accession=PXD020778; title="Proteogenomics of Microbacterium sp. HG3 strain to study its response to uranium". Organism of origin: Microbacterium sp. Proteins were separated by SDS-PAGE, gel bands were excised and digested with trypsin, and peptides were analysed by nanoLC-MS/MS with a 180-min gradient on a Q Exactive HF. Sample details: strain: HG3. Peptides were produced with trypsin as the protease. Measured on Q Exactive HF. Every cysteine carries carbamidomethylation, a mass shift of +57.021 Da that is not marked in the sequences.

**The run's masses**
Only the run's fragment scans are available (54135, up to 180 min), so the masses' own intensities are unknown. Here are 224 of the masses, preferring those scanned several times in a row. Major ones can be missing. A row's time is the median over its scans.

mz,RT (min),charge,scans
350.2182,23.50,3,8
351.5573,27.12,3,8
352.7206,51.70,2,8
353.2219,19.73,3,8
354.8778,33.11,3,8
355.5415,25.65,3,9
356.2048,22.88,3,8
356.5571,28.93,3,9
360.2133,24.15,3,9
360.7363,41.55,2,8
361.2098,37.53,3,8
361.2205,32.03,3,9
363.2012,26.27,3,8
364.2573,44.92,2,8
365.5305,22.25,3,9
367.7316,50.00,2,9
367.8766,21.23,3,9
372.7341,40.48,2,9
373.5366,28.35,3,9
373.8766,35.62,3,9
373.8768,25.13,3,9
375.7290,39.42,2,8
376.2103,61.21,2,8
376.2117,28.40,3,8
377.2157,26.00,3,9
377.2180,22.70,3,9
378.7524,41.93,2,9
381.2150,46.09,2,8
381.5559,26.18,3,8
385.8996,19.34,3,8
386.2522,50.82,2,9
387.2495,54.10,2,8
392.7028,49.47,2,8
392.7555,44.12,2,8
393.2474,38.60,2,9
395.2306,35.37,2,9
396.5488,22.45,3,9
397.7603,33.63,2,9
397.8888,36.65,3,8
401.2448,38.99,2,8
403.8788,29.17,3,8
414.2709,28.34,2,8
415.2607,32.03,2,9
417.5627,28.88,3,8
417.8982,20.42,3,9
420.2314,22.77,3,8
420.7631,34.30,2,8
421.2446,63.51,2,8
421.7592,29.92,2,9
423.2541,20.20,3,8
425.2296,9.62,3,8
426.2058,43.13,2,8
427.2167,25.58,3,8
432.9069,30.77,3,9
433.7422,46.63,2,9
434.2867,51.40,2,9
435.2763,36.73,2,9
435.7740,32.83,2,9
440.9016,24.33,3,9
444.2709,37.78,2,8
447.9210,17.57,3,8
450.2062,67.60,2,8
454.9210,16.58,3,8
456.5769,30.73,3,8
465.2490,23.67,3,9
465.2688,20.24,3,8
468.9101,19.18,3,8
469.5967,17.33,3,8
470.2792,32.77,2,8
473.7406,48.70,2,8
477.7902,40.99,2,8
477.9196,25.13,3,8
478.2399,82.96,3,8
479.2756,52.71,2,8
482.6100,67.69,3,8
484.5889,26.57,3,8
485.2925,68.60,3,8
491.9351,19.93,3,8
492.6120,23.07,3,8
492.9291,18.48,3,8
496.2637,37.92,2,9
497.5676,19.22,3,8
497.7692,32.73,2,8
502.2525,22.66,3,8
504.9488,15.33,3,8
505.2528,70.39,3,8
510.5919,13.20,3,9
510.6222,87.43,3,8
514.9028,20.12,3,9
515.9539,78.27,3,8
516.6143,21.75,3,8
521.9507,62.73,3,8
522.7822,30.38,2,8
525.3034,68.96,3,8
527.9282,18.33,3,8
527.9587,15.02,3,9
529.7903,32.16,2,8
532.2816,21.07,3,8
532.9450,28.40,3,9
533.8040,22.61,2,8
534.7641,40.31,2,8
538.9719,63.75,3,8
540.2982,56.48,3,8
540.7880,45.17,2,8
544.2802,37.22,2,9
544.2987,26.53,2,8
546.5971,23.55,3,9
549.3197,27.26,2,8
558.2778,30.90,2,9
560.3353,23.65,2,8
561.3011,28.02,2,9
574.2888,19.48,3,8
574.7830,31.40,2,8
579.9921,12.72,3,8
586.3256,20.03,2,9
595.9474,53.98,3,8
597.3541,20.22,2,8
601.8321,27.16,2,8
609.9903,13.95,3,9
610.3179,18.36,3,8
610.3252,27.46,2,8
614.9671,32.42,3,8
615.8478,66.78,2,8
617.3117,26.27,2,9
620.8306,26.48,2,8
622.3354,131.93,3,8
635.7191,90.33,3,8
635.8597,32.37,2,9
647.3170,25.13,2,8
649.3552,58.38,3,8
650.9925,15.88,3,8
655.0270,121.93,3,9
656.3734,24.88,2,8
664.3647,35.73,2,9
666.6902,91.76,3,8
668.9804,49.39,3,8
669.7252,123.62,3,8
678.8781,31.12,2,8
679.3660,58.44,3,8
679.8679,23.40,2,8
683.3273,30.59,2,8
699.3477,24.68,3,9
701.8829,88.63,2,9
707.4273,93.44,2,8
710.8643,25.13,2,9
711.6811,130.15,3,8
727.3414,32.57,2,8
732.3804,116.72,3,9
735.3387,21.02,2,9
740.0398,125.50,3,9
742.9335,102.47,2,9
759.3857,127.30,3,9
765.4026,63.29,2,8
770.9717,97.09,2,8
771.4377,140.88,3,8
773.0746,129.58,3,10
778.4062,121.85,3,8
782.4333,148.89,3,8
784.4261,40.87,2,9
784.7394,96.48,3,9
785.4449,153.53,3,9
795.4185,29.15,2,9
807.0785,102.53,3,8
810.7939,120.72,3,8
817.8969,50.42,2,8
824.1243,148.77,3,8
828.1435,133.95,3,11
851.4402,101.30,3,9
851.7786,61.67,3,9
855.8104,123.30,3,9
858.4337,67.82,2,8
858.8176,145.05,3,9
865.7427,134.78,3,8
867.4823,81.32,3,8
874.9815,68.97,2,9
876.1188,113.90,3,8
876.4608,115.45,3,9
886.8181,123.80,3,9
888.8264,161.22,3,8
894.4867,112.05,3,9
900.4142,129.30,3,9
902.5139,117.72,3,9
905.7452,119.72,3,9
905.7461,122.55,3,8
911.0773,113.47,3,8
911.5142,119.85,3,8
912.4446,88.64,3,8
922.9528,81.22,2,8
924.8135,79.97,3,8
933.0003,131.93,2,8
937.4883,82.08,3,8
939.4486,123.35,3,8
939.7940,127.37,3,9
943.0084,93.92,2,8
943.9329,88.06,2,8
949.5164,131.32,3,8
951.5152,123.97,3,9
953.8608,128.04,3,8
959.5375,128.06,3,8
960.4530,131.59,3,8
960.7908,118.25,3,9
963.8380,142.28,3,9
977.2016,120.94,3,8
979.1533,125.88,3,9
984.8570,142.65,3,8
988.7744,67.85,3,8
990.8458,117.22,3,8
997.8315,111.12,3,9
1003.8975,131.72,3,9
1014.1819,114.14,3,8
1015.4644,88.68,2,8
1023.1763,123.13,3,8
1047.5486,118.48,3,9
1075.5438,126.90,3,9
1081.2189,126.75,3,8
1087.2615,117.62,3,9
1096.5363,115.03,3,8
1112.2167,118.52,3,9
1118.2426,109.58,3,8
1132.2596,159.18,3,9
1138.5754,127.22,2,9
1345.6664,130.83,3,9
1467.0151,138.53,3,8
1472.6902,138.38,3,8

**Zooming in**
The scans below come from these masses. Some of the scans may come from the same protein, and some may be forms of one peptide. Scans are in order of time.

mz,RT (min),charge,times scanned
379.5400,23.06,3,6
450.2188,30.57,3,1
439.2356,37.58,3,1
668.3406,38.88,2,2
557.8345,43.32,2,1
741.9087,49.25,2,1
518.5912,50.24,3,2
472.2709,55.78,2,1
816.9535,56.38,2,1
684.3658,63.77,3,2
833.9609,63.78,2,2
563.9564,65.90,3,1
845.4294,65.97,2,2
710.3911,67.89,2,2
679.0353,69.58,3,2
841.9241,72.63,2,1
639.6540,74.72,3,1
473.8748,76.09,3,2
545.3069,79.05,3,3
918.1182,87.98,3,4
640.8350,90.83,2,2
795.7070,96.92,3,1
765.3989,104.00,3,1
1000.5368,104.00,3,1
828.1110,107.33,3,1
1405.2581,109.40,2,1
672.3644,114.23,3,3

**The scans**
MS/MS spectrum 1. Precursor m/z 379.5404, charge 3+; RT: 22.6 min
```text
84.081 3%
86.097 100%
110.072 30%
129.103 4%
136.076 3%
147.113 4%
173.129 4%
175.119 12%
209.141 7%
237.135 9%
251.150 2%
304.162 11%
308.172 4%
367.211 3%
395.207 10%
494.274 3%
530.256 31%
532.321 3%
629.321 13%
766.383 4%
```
Annotated peaks: 175.119 y1; 304.162 y2; 530.256 y4; 629.321 y5; 766.383 y6; 173.129 a2; 209.141 internal HV-CO; 237.135 internal HV; 251.150 internal LH; 308.172 internal GLH; 86.097 Imm-L/I; 110.072 Imm-H
Assignment: ISGLHVPEER
ID confidence: confident, 99%

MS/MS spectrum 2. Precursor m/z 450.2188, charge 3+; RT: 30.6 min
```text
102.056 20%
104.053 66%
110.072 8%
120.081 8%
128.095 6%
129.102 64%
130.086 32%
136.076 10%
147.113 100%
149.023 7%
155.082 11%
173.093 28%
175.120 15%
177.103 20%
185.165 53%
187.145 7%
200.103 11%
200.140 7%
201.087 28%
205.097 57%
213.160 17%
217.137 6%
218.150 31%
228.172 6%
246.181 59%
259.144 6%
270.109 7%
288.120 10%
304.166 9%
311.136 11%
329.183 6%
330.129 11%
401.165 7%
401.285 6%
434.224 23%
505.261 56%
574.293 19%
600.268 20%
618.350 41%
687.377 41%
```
Annotated peaks: 147.113 y1; 218.150 y2; 434.224 y4; 505.261 y5; 618.350 y6; 201.087 b2; 330.129 b3; 401.165 b4; 600.268 b6; 129.102 y1-H2O; 130.086 y1-NH3; 200.140 y2-H2O; 329.183 y3-H2O; 173.093 a2; 200.103 internal AQ; 270.109 internal ASE-H2O; 288.120 internal ASE; 102.056 Imm-E; 104.053 Imm-M
Assignment: AEEAQAMIASEAK
ID confidence: confident, 99%

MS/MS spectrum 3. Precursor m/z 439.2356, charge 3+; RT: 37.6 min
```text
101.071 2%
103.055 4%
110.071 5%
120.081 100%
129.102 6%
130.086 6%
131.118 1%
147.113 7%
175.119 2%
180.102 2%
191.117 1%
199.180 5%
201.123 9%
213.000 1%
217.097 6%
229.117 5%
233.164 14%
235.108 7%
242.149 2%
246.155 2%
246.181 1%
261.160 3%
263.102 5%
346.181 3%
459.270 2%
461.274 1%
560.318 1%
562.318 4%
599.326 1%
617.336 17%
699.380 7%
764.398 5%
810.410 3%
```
Annotated peaks: 147.113 y1; 246.181 y2; 461.274 y4; 562.318 y5; 699.380 y6; 263.102 b2; 617.336 b5; 129.102 y1-H2O; 130.086 y1-NH3; 810.410 y7-NH3; 599.326 b5-H2O; 235.108 a2; 201.123 internal TV; 229.117 internal DL; 242.149 internal LQ; 101.071 Imm-Q; 110.071 Imm-H; 120.081 Imm-F
Assignment: FDLLQHTNTVK
ID confidence: likely, 80%
Other candidates: FDILQHTNTVK [unlikely, 10%]

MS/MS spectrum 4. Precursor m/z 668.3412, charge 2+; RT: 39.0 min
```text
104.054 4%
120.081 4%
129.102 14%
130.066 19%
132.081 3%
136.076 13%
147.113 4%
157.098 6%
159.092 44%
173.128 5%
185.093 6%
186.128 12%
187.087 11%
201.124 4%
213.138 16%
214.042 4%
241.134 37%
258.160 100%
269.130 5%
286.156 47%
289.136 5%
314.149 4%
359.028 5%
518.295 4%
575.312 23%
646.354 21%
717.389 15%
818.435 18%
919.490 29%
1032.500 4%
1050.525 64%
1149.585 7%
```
Annotated peaks: 147.113 y1; 518.295 y6; 575.312 y7; 646.354 y8; 717.389 y9; 818.435 y10; 919.490 y11; 1050.525 y12; 1149.585 y13; 286.156 b2; 129.102 y1-H2O; 1032.500 y12-H2O; 258.160 a2; 104.054 Imm-M; 159.092 Imm-W
Assignment: WVMTTAAGGGASVK
ID confidence: likely, 75%
Other candidates: WVMTTAAGGGGTVK [unlikely, 15%]

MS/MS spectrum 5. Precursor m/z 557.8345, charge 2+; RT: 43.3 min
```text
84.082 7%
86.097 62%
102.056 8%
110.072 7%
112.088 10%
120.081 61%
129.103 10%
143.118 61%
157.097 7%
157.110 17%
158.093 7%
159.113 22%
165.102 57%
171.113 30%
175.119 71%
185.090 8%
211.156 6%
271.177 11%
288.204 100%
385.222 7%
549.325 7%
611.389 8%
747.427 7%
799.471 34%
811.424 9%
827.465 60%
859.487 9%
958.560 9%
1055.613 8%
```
Annotated peaks: 175.119 y1; 288.204 y2; 859.487 y7; 958.560 y8; 385.222 b3; 611.389 b5; 827.465 b7; 157.110 y1-H2O; 158.093 y1-NH3; 271.177 y2-NH3; 799.471 a7; 549.325 precursor-NH3++; 86.097 Imm-L/I; 102.056 Imm-E; 112.088 Imm-R-NH3
Assignment: RVELLSELR
ID confidence: confident, 99%

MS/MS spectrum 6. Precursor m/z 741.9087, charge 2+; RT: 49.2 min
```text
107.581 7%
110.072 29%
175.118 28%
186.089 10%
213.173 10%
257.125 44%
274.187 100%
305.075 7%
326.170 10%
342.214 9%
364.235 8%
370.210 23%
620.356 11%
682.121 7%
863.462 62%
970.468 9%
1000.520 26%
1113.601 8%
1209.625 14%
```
Annotated peaks: 175.118 y1; 274.187 y2; 863.462 y7; 1000.520 y8; 1113.601 y9; 186.089 b2; 257.125 b3; 370.210 b4; 620.356 b6; 1209.625 b11; 342.214 a4; 364.235 internal ILH; 110.072 Imm-H
Assignment: ANAILHPYTLDVR
ID confidence: confident, 99%

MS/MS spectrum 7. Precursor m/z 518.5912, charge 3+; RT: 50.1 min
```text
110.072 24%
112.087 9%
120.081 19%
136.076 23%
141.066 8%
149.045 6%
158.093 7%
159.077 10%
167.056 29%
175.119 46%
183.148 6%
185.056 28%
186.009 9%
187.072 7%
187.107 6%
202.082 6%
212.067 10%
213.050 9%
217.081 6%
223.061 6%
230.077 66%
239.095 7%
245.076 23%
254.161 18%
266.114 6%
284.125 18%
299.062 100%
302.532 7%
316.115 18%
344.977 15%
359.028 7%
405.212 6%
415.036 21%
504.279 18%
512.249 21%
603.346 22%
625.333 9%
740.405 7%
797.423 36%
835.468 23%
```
Annotated peaks: 175.119 y1; 405.212 y3; 504.279 y4; 603.346 y5; 740.405 y6; 797.423 y7; 230.077 b2; 158.093 y1-NH3; 212.067 b2-H2O; 213.050 b2-NH3; 202.082 a2; 316.115 internal DEA; 110.072 Imm-H; 112.087 Imm-R-NH3
Assignment: DNVDEAIGHVVTER
ID confidence: confident, 99%

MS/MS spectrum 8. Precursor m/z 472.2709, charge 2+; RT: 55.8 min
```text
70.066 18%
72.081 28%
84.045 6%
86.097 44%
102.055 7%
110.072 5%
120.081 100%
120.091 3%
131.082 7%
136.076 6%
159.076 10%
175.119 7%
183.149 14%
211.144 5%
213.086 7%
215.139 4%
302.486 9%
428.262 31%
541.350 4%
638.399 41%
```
Annotated peaks: 175.119 y1; 428.262 y4; 541.350 y5; 638.399 y6; 159.076 b2; 131.082 a2; 183.149 internal PL-CO; 211.144 internal PL; 70.066 Imm-P; 72.081 Imm-V; 86.097 Imm-L/I; 120.081 Imm-F
Assignment: SAFPLPVGR
ID confidence: confident, 99%

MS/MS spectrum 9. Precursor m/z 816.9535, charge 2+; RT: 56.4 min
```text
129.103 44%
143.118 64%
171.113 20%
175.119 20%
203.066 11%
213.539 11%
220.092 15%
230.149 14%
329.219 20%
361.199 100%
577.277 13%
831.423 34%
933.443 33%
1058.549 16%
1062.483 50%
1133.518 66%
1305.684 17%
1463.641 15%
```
Annotated peaks: 175.119 y1; 831.423 y7; 1058.549 y9; 230.149 b2; 329.219 b3
Assignment: TKVFVNLPTTDLER
ID confidence: probable, 90%
Likely co-fragmented peptide: AVSDQAEDGALTDWR (2+, m/z 817.38): 171.113 b2; 361.199 y2; 577.277 y4; 933.443 y8; 1062.483 y9; 1133.518 y10; 1463.641 y13

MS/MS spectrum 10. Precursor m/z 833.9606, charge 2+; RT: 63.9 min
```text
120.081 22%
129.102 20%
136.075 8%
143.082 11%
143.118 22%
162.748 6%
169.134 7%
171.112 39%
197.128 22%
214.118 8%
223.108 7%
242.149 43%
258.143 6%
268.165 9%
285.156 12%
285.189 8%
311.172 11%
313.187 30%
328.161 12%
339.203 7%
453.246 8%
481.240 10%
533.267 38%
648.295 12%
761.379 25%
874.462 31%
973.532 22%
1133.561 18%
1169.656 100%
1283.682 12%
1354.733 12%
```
Annotated peaks: 533.267 y7; 648.295 y8; 761.379 y9; 874.462 y10; 973.532 y11; 1169.656 y13; 1354.733 y15; 171.112 b2; 242.149 b3; 313.187 b4; 129.102 y1-H2O; 258.143 y3-NH3; 481.240 b6-NH3; 143.118 a2; 285.189 a4; 143.082 internal AA; 169.134 internal PV-CO; 197.128 internal PV; 214.118 internal AAA; 311.172 internal NPV; 328.161 internal AAAN
Assignment: AVAAANPVVLIDGGSGAGK
ID confidence: confident, 99%

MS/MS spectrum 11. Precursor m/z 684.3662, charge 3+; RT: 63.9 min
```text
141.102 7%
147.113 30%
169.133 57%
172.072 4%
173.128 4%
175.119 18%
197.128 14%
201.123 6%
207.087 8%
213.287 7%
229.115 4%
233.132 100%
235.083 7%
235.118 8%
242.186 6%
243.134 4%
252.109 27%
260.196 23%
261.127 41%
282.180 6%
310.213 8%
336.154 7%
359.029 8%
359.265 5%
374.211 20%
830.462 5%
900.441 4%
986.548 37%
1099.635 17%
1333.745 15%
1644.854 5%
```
Annotated peaks: 147.113 y1; 260.196 y2; 359.265 y3; 830.462 y7; 986.548 y9; 1099.635 y10; 1333.745 y12; 261.127 b2; 374.211 b3; 242.186 y2-H2O; 197.128 b2-CH4SO; 310.213 b3-CH4SO; 233.132 a2; 235.118 internal PH; 243.134 internal LE
Assignment: M(+15.99)LLEQSPHLGVENVEVLK
ID confidence: confident, 99%

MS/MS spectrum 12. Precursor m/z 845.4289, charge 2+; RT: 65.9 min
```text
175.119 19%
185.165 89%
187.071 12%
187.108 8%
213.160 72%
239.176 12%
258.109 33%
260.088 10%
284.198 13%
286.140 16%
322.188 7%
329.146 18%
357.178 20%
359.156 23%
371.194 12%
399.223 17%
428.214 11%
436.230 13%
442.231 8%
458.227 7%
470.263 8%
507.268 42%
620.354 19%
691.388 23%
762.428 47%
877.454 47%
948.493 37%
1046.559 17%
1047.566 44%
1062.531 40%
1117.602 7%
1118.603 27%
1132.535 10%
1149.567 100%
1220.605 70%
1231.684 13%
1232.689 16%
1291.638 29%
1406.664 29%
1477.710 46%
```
Annotated peaks: 175.119 y1; 322.188 y2; 436.230 y3; 507.268 y4; 620.354 y5; 691.388 y6; 762.428 y7; 877.454 y8; 948.493 y9; 1062.531 y10; 1149.567 y11; 1220.605 y12; 1291.638 y13; 1406.664 y14; 1477.710 y15; 213.160 b2; 284.198 b3; 399.223 b4; 470.263 b5; 1132.535 y11-NH3; 185.165 a2; 187.071 internal AD; 258.109 internal ADA; 286.140 internal VAD; 329.146 internal ADAA; 357.178 internal VADA; 371.194 internal DAAI
Assignment: IVADAASNADAAIANFR
ID confidence: confident, 99%
Likely co-fragmented peptide: VSGDVIAPYQQEIIR (2+, m/z 844.46): 187.108 b2; 359.156 b4; 458.227 b5; 1046.559 y8; 1117.602 y9

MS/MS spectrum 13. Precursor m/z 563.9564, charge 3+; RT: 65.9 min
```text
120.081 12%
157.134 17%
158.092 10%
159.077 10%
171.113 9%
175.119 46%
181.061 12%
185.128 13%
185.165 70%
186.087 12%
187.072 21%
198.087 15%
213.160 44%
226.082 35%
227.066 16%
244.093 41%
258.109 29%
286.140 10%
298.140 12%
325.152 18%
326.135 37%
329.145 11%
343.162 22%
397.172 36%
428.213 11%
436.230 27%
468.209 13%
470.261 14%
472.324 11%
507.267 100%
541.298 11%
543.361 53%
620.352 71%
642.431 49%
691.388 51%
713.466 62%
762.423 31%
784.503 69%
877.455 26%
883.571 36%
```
Same neutral mass as scan 12, in a different charge state and at about the same time. Shared peaks include that scan's b5, y1, y3, y4, y5, y6, y7 and y8.
Annotated peaks: 175.119 y1; 436.230 y3; 507.267 y4; 620.352 y5; 691.388 y6; 762.423 y7; 877.455 y8; 213.160 b2; 470.261 b5; 541.298 b6; 158.092 y1-NH3; 185.165 a2; 157.134 internal AI-CO; 159.077 internal AS; 171.113 internal VA; 185.128 internal AI; 186.087 internal NA; 187.072 internal AD; 258.109 internal ADA; 286.140 internal VAD; 329.145 internal ADAA; 120.081 Imm-F
Assignment: IVADAASNADAAIANFR
ID confidence: confident, 99%
Likely co-fragmented peptide: QDVAAVALALR (2+, m/z 563.83): 244.093 b2; 343.162 b3; 472.324 y4; 543.361 y5; 642.431 y6; 713.466 y7; 784.503 y8; 883.571 y9

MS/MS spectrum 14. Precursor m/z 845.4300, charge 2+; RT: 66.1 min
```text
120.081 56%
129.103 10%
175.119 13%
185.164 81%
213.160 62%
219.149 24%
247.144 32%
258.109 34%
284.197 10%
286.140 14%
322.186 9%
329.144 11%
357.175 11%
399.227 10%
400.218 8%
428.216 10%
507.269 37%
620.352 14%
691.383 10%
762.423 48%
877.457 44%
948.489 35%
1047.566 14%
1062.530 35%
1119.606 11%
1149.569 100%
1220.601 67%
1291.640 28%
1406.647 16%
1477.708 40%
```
The same neutral mass as scan 13, at another charge and at about the same time. Recurring here: that scan's b2, y1, y4, y5, y6, y7 and y8.
Annotated peaks: 175.119 y1; 322.186 y2; 507.269 y4; 620.352 y5; 691.383 y6; 762.423 y7; 877.457 y8; 948.489 y9; 1062.530 y10; 1149.569 y11; 1220.601 y12; 1291.640 y13; 1406.647 y14; 1477.708 y15; 213.160 b2; 284.197 b3; 399.227 b4; 185.164 a2; 258.109 internal ADA; 286.140 internal VAD; 329.144 internal ADAA; 357.175 internal VADA; 120.081 Imm-F
Assignment: IVADAASNADAAIANFR
ID confidence: confident, 99%

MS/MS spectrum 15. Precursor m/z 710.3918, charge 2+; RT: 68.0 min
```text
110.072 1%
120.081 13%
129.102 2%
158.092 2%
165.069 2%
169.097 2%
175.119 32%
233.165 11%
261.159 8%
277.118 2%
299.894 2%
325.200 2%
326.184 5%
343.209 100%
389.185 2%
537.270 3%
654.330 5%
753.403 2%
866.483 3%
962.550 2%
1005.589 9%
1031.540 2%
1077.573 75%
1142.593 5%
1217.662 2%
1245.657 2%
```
Annotated peaks: 175.119 y1; 343.209 y3; 261.159 b2; 537.270 b4; 962.550 b8; 1077.573 b9; 1245.657 b11; 158.092 y1-NH3; 325.200 y3-H2O; 326.184 y3-NH3; 654.330 y6-NH3; 753.403 y7-NH3; 866.483 y8-NH3; 1142.593 y10-NH3; 233.165 a2; 1217.662 a11; 169.097 internal PA; 277.118 internal FE; 120.081 Imm-F
Assignment: FIFELVGRDPAR
ID confidence: probable, 90%

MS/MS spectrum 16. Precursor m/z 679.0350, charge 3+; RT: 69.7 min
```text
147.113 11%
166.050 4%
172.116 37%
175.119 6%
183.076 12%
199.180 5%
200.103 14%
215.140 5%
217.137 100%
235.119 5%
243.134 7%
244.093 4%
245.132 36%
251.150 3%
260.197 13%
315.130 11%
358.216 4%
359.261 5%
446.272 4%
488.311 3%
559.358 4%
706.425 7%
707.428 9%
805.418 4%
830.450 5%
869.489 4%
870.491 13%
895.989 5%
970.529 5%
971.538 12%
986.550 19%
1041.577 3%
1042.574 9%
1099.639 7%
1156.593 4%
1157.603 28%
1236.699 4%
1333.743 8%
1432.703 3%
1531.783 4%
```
Compared with scan 11, this peptide measures about 15.99 Da lighter. The peaks in common include that scan's y1, y2, y3, y7, y9, y10 and y12. Shifted by that mass: scan 11's b2 to 245.132, b3 to 358.216.
Annotated peaks: 147.113 y1; 260.197 y2; 359.261 y3; 488.311 y4; 830.450 y7; 986.550 y9; 1099.639 y10; 1236.699 y11; 1333.743 y12; 895.989 y16++; 245.132 b2; 358.216 b3; 217.137 a2; 215.140 internal LE-CO; 235.119 internal PH; 243.134 internal LE; 244.093 internal EN; 251.150 internal HL
Assignment: MLLEQSPHLGVENVEVLK
ID confidence: confident, 99%
Likely co-fragmented peptide: AQDATYFLTAVR (2+, m/z 678.35): 175.119 y1; 200.103 b2; 315.130 b3; 446.272 y4; 559.358 y5; 706.425 y6; 869.489 y7; 970.529 y8; 1041.577 y9; 1156.593 y10

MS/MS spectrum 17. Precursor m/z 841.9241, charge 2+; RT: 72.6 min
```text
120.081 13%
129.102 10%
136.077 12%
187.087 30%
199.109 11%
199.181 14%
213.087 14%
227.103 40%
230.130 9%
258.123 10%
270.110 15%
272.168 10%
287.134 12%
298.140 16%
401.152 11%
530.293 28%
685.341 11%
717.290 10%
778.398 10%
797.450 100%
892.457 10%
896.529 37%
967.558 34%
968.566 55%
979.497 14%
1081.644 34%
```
Annotated peaks: 272.168 y2; 797.450 y7; 896.529 y8; 967.558 y9; 270.110 internal PDG; 401.152 internal PDGM
Assignment: SDPDGMLAVPVETVPR
ID confidence: probable, 90%

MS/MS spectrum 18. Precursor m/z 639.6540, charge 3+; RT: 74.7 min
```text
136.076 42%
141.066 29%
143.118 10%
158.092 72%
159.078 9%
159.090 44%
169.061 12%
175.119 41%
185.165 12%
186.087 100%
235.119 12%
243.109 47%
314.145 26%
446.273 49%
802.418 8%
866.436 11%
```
Annotated peaks: 175.119 y1; 446.273 y4; 802.418 y14++; 866.436 y16++; 186.087 b2; 243.109 b3; 314.145 b4; 169.061 b2-NH3; 158.092 a2; 141.066 internal TG-H2O; 159.078 internal TG
Assignment: NAGAMGLEDELVRDTGLR
ID confidence: probable, 90%

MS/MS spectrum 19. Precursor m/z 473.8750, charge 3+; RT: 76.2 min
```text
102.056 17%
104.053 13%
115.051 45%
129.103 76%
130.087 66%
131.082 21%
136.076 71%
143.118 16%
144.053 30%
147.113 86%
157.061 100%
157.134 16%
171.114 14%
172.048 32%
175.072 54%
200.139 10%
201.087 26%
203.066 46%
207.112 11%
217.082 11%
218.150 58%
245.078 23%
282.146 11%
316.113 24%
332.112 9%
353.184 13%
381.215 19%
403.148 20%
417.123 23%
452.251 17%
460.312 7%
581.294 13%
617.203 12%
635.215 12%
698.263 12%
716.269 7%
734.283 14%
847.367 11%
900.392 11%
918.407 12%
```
Annotated peaks: no ion series assigned
Assignment: no confident match

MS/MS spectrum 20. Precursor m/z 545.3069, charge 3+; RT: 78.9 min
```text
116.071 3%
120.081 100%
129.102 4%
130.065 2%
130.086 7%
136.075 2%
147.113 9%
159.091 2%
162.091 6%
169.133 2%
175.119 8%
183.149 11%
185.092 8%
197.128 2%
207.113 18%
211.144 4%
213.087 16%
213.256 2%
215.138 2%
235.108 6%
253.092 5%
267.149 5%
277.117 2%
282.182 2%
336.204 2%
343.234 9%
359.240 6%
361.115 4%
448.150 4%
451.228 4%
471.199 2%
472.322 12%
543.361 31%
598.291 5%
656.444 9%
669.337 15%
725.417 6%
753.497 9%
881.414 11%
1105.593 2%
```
Annotated peaks: 175.119 y1; 359.240 y3; 472.322 y4; 543.361 y5; 656.444 y6; 753.497 y7; 336.204 b3; 451.228 b4; 598.291 b5; 669.337 b6; 881.414 b8; 183.149 internal PL-CO; 185.092 internal PD-CO; 211.144 internal PL; 213.087 internal PD; 253.092 internal HD; 282.182 internal PLA; 471.199 internal HDFA; 120.081 Imm-F
Assignment: VVHDFAPDPLALALR
ID confidence: confident, 99%

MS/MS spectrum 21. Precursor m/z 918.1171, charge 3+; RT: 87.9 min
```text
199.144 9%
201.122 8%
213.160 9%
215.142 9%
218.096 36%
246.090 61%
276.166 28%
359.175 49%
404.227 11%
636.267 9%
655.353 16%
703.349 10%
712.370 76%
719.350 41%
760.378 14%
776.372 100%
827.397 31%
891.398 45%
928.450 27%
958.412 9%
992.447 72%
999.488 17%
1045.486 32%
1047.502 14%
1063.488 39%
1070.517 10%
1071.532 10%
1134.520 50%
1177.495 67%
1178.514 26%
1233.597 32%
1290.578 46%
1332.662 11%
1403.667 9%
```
Annotated peaks: no ion series assigned
Assignment: none found

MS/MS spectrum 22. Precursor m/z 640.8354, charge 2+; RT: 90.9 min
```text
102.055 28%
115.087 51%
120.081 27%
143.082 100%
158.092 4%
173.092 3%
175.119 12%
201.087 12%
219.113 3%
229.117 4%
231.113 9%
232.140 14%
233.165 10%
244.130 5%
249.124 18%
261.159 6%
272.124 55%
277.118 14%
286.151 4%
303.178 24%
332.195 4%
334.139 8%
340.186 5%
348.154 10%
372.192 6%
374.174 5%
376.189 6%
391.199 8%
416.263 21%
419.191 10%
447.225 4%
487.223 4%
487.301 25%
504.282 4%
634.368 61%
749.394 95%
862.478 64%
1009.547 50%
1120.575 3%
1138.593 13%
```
Annotated peaks: 175.119 y1; 232.140 y2; 303.178 y3; 416.263 y4; 487.301 y5; 634.368 y6; 749.394 y7; 862.478 y8; 1009.547 y9; 1138.593 y10; 143.082 b2; 272.124 b3; 419.191 b4; 158.092 y1-NH3; 286.151 y3-NH3; 1120.575 y10-H2O; 115.087 a2; 244.130 a3; 391.199 a4; 173.092 internal AE-CO; 201.087 internal AE; 219.113 internal FA; 229.117 internal LD; 233.165 internal FL-CO; 249.124 internal EF-CO; 261.159 internal FL; 277.118 internal EF; 332.195 internal FAL; 334.139 internal DFA; 348.154 internal AEF; 376.189 internal FLD; 447.225 internal LDFA; 102.055 Imm-E; 120.081 Imm-F
Assignment: AAEFLDFALAGR
ID confidence: confident, 99%

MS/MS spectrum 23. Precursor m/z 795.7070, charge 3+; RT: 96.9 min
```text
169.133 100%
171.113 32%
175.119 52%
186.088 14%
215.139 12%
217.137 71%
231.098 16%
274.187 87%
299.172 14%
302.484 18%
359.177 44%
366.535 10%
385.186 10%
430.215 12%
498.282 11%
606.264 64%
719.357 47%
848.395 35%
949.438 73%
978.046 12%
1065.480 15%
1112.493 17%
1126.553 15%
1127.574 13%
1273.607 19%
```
Annotated peaks: 175.119 y1; 274.187 y2; 606.264 y5; 719.357 y6; 848.395 y7; 949.438 y8; 1112.493 y9; 1126.553 b10; 1273.607 b11; 171.113 a2; 231.098 internal TE
Assignment: TPEDLDRAVEFYTELGCDVR
ID confidence: probable, 90%

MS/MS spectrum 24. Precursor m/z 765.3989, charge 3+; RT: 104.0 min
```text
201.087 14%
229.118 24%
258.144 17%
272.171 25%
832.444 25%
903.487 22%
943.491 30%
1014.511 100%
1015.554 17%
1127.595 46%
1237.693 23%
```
Annotated peaks: 832.444 y8; 903.487 y9; 943.491 b9; 1014.511 b10; 1127.595 b11; 258.144 y2-H2O; 201.087 internal AE; 229.118 internal DL
Assignment: AADLRDTSLAIYTAAATIAEEK
ID confidence: possible, 60%
Other candidates: another sequence or form [possible, 40%]

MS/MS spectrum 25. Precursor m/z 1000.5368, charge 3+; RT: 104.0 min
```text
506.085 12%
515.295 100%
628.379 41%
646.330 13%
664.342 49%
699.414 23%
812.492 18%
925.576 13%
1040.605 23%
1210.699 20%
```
Annotated peaks: 515.295 y5; 628.379 y6; 699.414 y7; 812.492 y8; 925.576 y9; 1040.605 y10; 1210.699 y12; 664.342 b7; 646.330 b7-H2O
Assignment: EGGHLVAPGDLGENITTQGIDLLALPVGSR
ID confidence: probable, 90%

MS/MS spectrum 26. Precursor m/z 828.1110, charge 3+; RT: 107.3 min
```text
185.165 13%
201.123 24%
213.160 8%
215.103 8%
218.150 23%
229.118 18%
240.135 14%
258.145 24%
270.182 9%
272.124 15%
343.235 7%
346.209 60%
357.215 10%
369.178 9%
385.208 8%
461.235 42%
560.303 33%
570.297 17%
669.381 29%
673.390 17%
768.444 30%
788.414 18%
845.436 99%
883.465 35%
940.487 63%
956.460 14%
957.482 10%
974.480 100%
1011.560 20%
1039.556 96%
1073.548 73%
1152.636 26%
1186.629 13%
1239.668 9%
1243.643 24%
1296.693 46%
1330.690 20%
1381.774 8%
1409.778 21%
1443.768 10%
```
Annotated peaks: 218.150 y2; 346.209 y4; 461.235 y5; 560.303 y6; 673.390 y7; 788.414 y8; 845.436 y9; 974.480 y10; 1073.548 y11; 1186.629 y12; 1243.643 y13; 1330.690 y14; 1443.768 y15; 570.297 b5; 768.444 b7; 883.465 b8; 940.487 b9; 1039.556 b10; 1152.636 b11; 1239.668 b12; 1296.693 b13; 1409.778 b14; 1011.560 b20++; 201.123 y2-NH3; 956.460 y10-H2O; 1381.774 a14; 185.165 internal VL-CO; 213.160 internal VL; 215.103 internal DV; 229.118 internal LD; 240.135 internal LSG-H2O; 258.145 internal LSG; 270.182 internal GVL; 272.124 internal VDG; 357.215 internal GVLS; 385.208 internal DGVL
Assignment: ANRLDVVDGVLSGLVEGDIVDGAAK
ID confidence: confident, 99%

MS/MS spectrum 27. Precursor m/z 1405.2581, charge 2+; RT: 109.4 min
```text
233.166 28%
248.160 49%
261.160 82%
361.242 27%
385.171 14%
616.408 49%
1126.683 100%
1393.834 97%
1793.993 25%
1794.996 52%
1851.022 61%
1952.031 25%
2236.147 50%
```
Annotated peaks: 248.160 y2; 361.242 y3; 616.408 y6; 1126.683 y12; 1393.834 y15; 1793.993 y19; 1851.022 y20; 261.160 b2; 233.166 a2; 385.171 internal PDAT; 1794.996 y19 13C
Assignment: FIVTNPDATGPSTDGPLPATGAIAALITK
ID confidence: probable, 90%

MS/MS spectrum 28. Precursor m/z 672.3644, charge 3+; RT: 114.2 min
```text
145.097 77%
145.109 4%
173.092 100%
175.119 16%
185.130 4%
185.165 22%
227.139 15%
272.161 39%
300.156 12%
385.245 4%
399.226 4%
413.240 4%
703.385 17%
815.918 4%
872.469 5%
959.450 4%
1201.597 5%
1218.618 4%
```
Annotated peaks: 175.119 y1; 703.385 y6; 1218.618 y11; 815.918 y15++; 872.469 y16++; 173.092 b2; 272.161 b3; 385.245 b4; 959.450 y9-NH3; 145.097 a2; 185.130 internal AL; 300.156 internal IDA; 399.226 internal AVID; 413.240 internal IDAL
Assignment: TAVIDALIELASDAETARR
ID confidence: probable, 90%

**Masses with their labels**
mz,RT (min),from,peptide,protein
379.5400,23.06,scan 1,ISGLHVPEER,HAD-IIA family hydrolase (A0AAJ5VAK9)
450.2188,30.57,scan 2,AEEAQAMIASEAK,-
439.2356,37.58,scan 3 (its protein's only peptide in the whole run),FDLLQHTNTVK (I or L uncertain),DSBA oxidoreductase (A0A4Y4B5P3) (rests on one peptide)
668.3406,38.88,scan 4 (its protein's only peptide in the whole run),WVMTTAAGGGASVK (uncertain),"D-2-hydroxyacid dehydrogenase (A0ACD4B9U5), if the peptide is right (rests on one peptide)"
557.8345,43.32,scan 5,RVELLSELR,uvrB
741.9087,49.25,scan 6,ANAILHPYTLDVR,-
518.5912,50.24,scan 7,DNVDEAIGHVVTER,-
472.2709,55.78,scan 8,SAFPLPVGR,-
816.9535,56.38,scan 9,TKVFVNLPTTDLER,-
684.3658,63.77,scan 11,M(+15.99)LLEQSPHLGVENVEVLK,-
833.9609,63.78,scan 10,AVAAANPVVLIDGGSGAGK,-
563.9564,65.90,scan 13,IVADAASNADAAIANFR,-
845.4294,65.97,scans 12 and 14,IVADAASNADAAIANFR,-
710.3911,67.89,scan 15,FIFELVGRDPAR,-
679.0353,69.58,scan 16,MLLEQSPHLGVENVEVLK,-
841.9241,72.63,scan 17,SDPDGMLAVPVETVPR,-
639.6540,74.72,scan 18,NAGAMGLEDELVRDTGLR,TetR/AcrR family transcriptional regulator (A0AAJ5SJE1)
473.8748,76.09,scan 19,not assigned,-
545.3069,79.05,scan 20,VVHDFAPDPLALALR,TetR/AcrR family transcriptional regulator (A0AAJ5SJE1)
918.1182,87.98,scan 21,not assigned,-
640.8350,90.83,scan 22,AAEFLDFALAGR,-
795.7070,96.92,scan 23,TPEDLDRAVEFYTELGCDVR,hpaD
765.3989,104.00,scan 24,AADLRDTSLAIYTAAATIAEEK (uncertain),-
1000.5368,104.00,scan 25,EGGHLVAPGDLGENITTQGIDLLALPVGSR,-
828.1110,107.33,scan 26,ANRLDVVDGVLSGLVEGDIVDGAAK,-
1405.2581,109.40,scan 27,FIVTNPDATGPSTDGPLPATGAIAALITK,HAD-IIA family hydrolase (A0AAJ5VAK9)
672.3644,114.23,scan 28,TAVIDALIELASDAETARR,-

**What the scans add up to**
- Scans 1 and 27: 2 peptides of HAD-IIA family hydrolase (PWF71_15635, A0AAJ5VAK9, Microbacterium maritypicum). These scans cover residues 62-71 and 145-173 of its 270 residues.
- Scans 18 and 20: 2 peptides of TetR/AcrR family transcriptional regulator (PWF71_09005, A0AAJ5SJE1, Microbacterium maritypicum). These scans cover residues 95-127 of its 194 residues.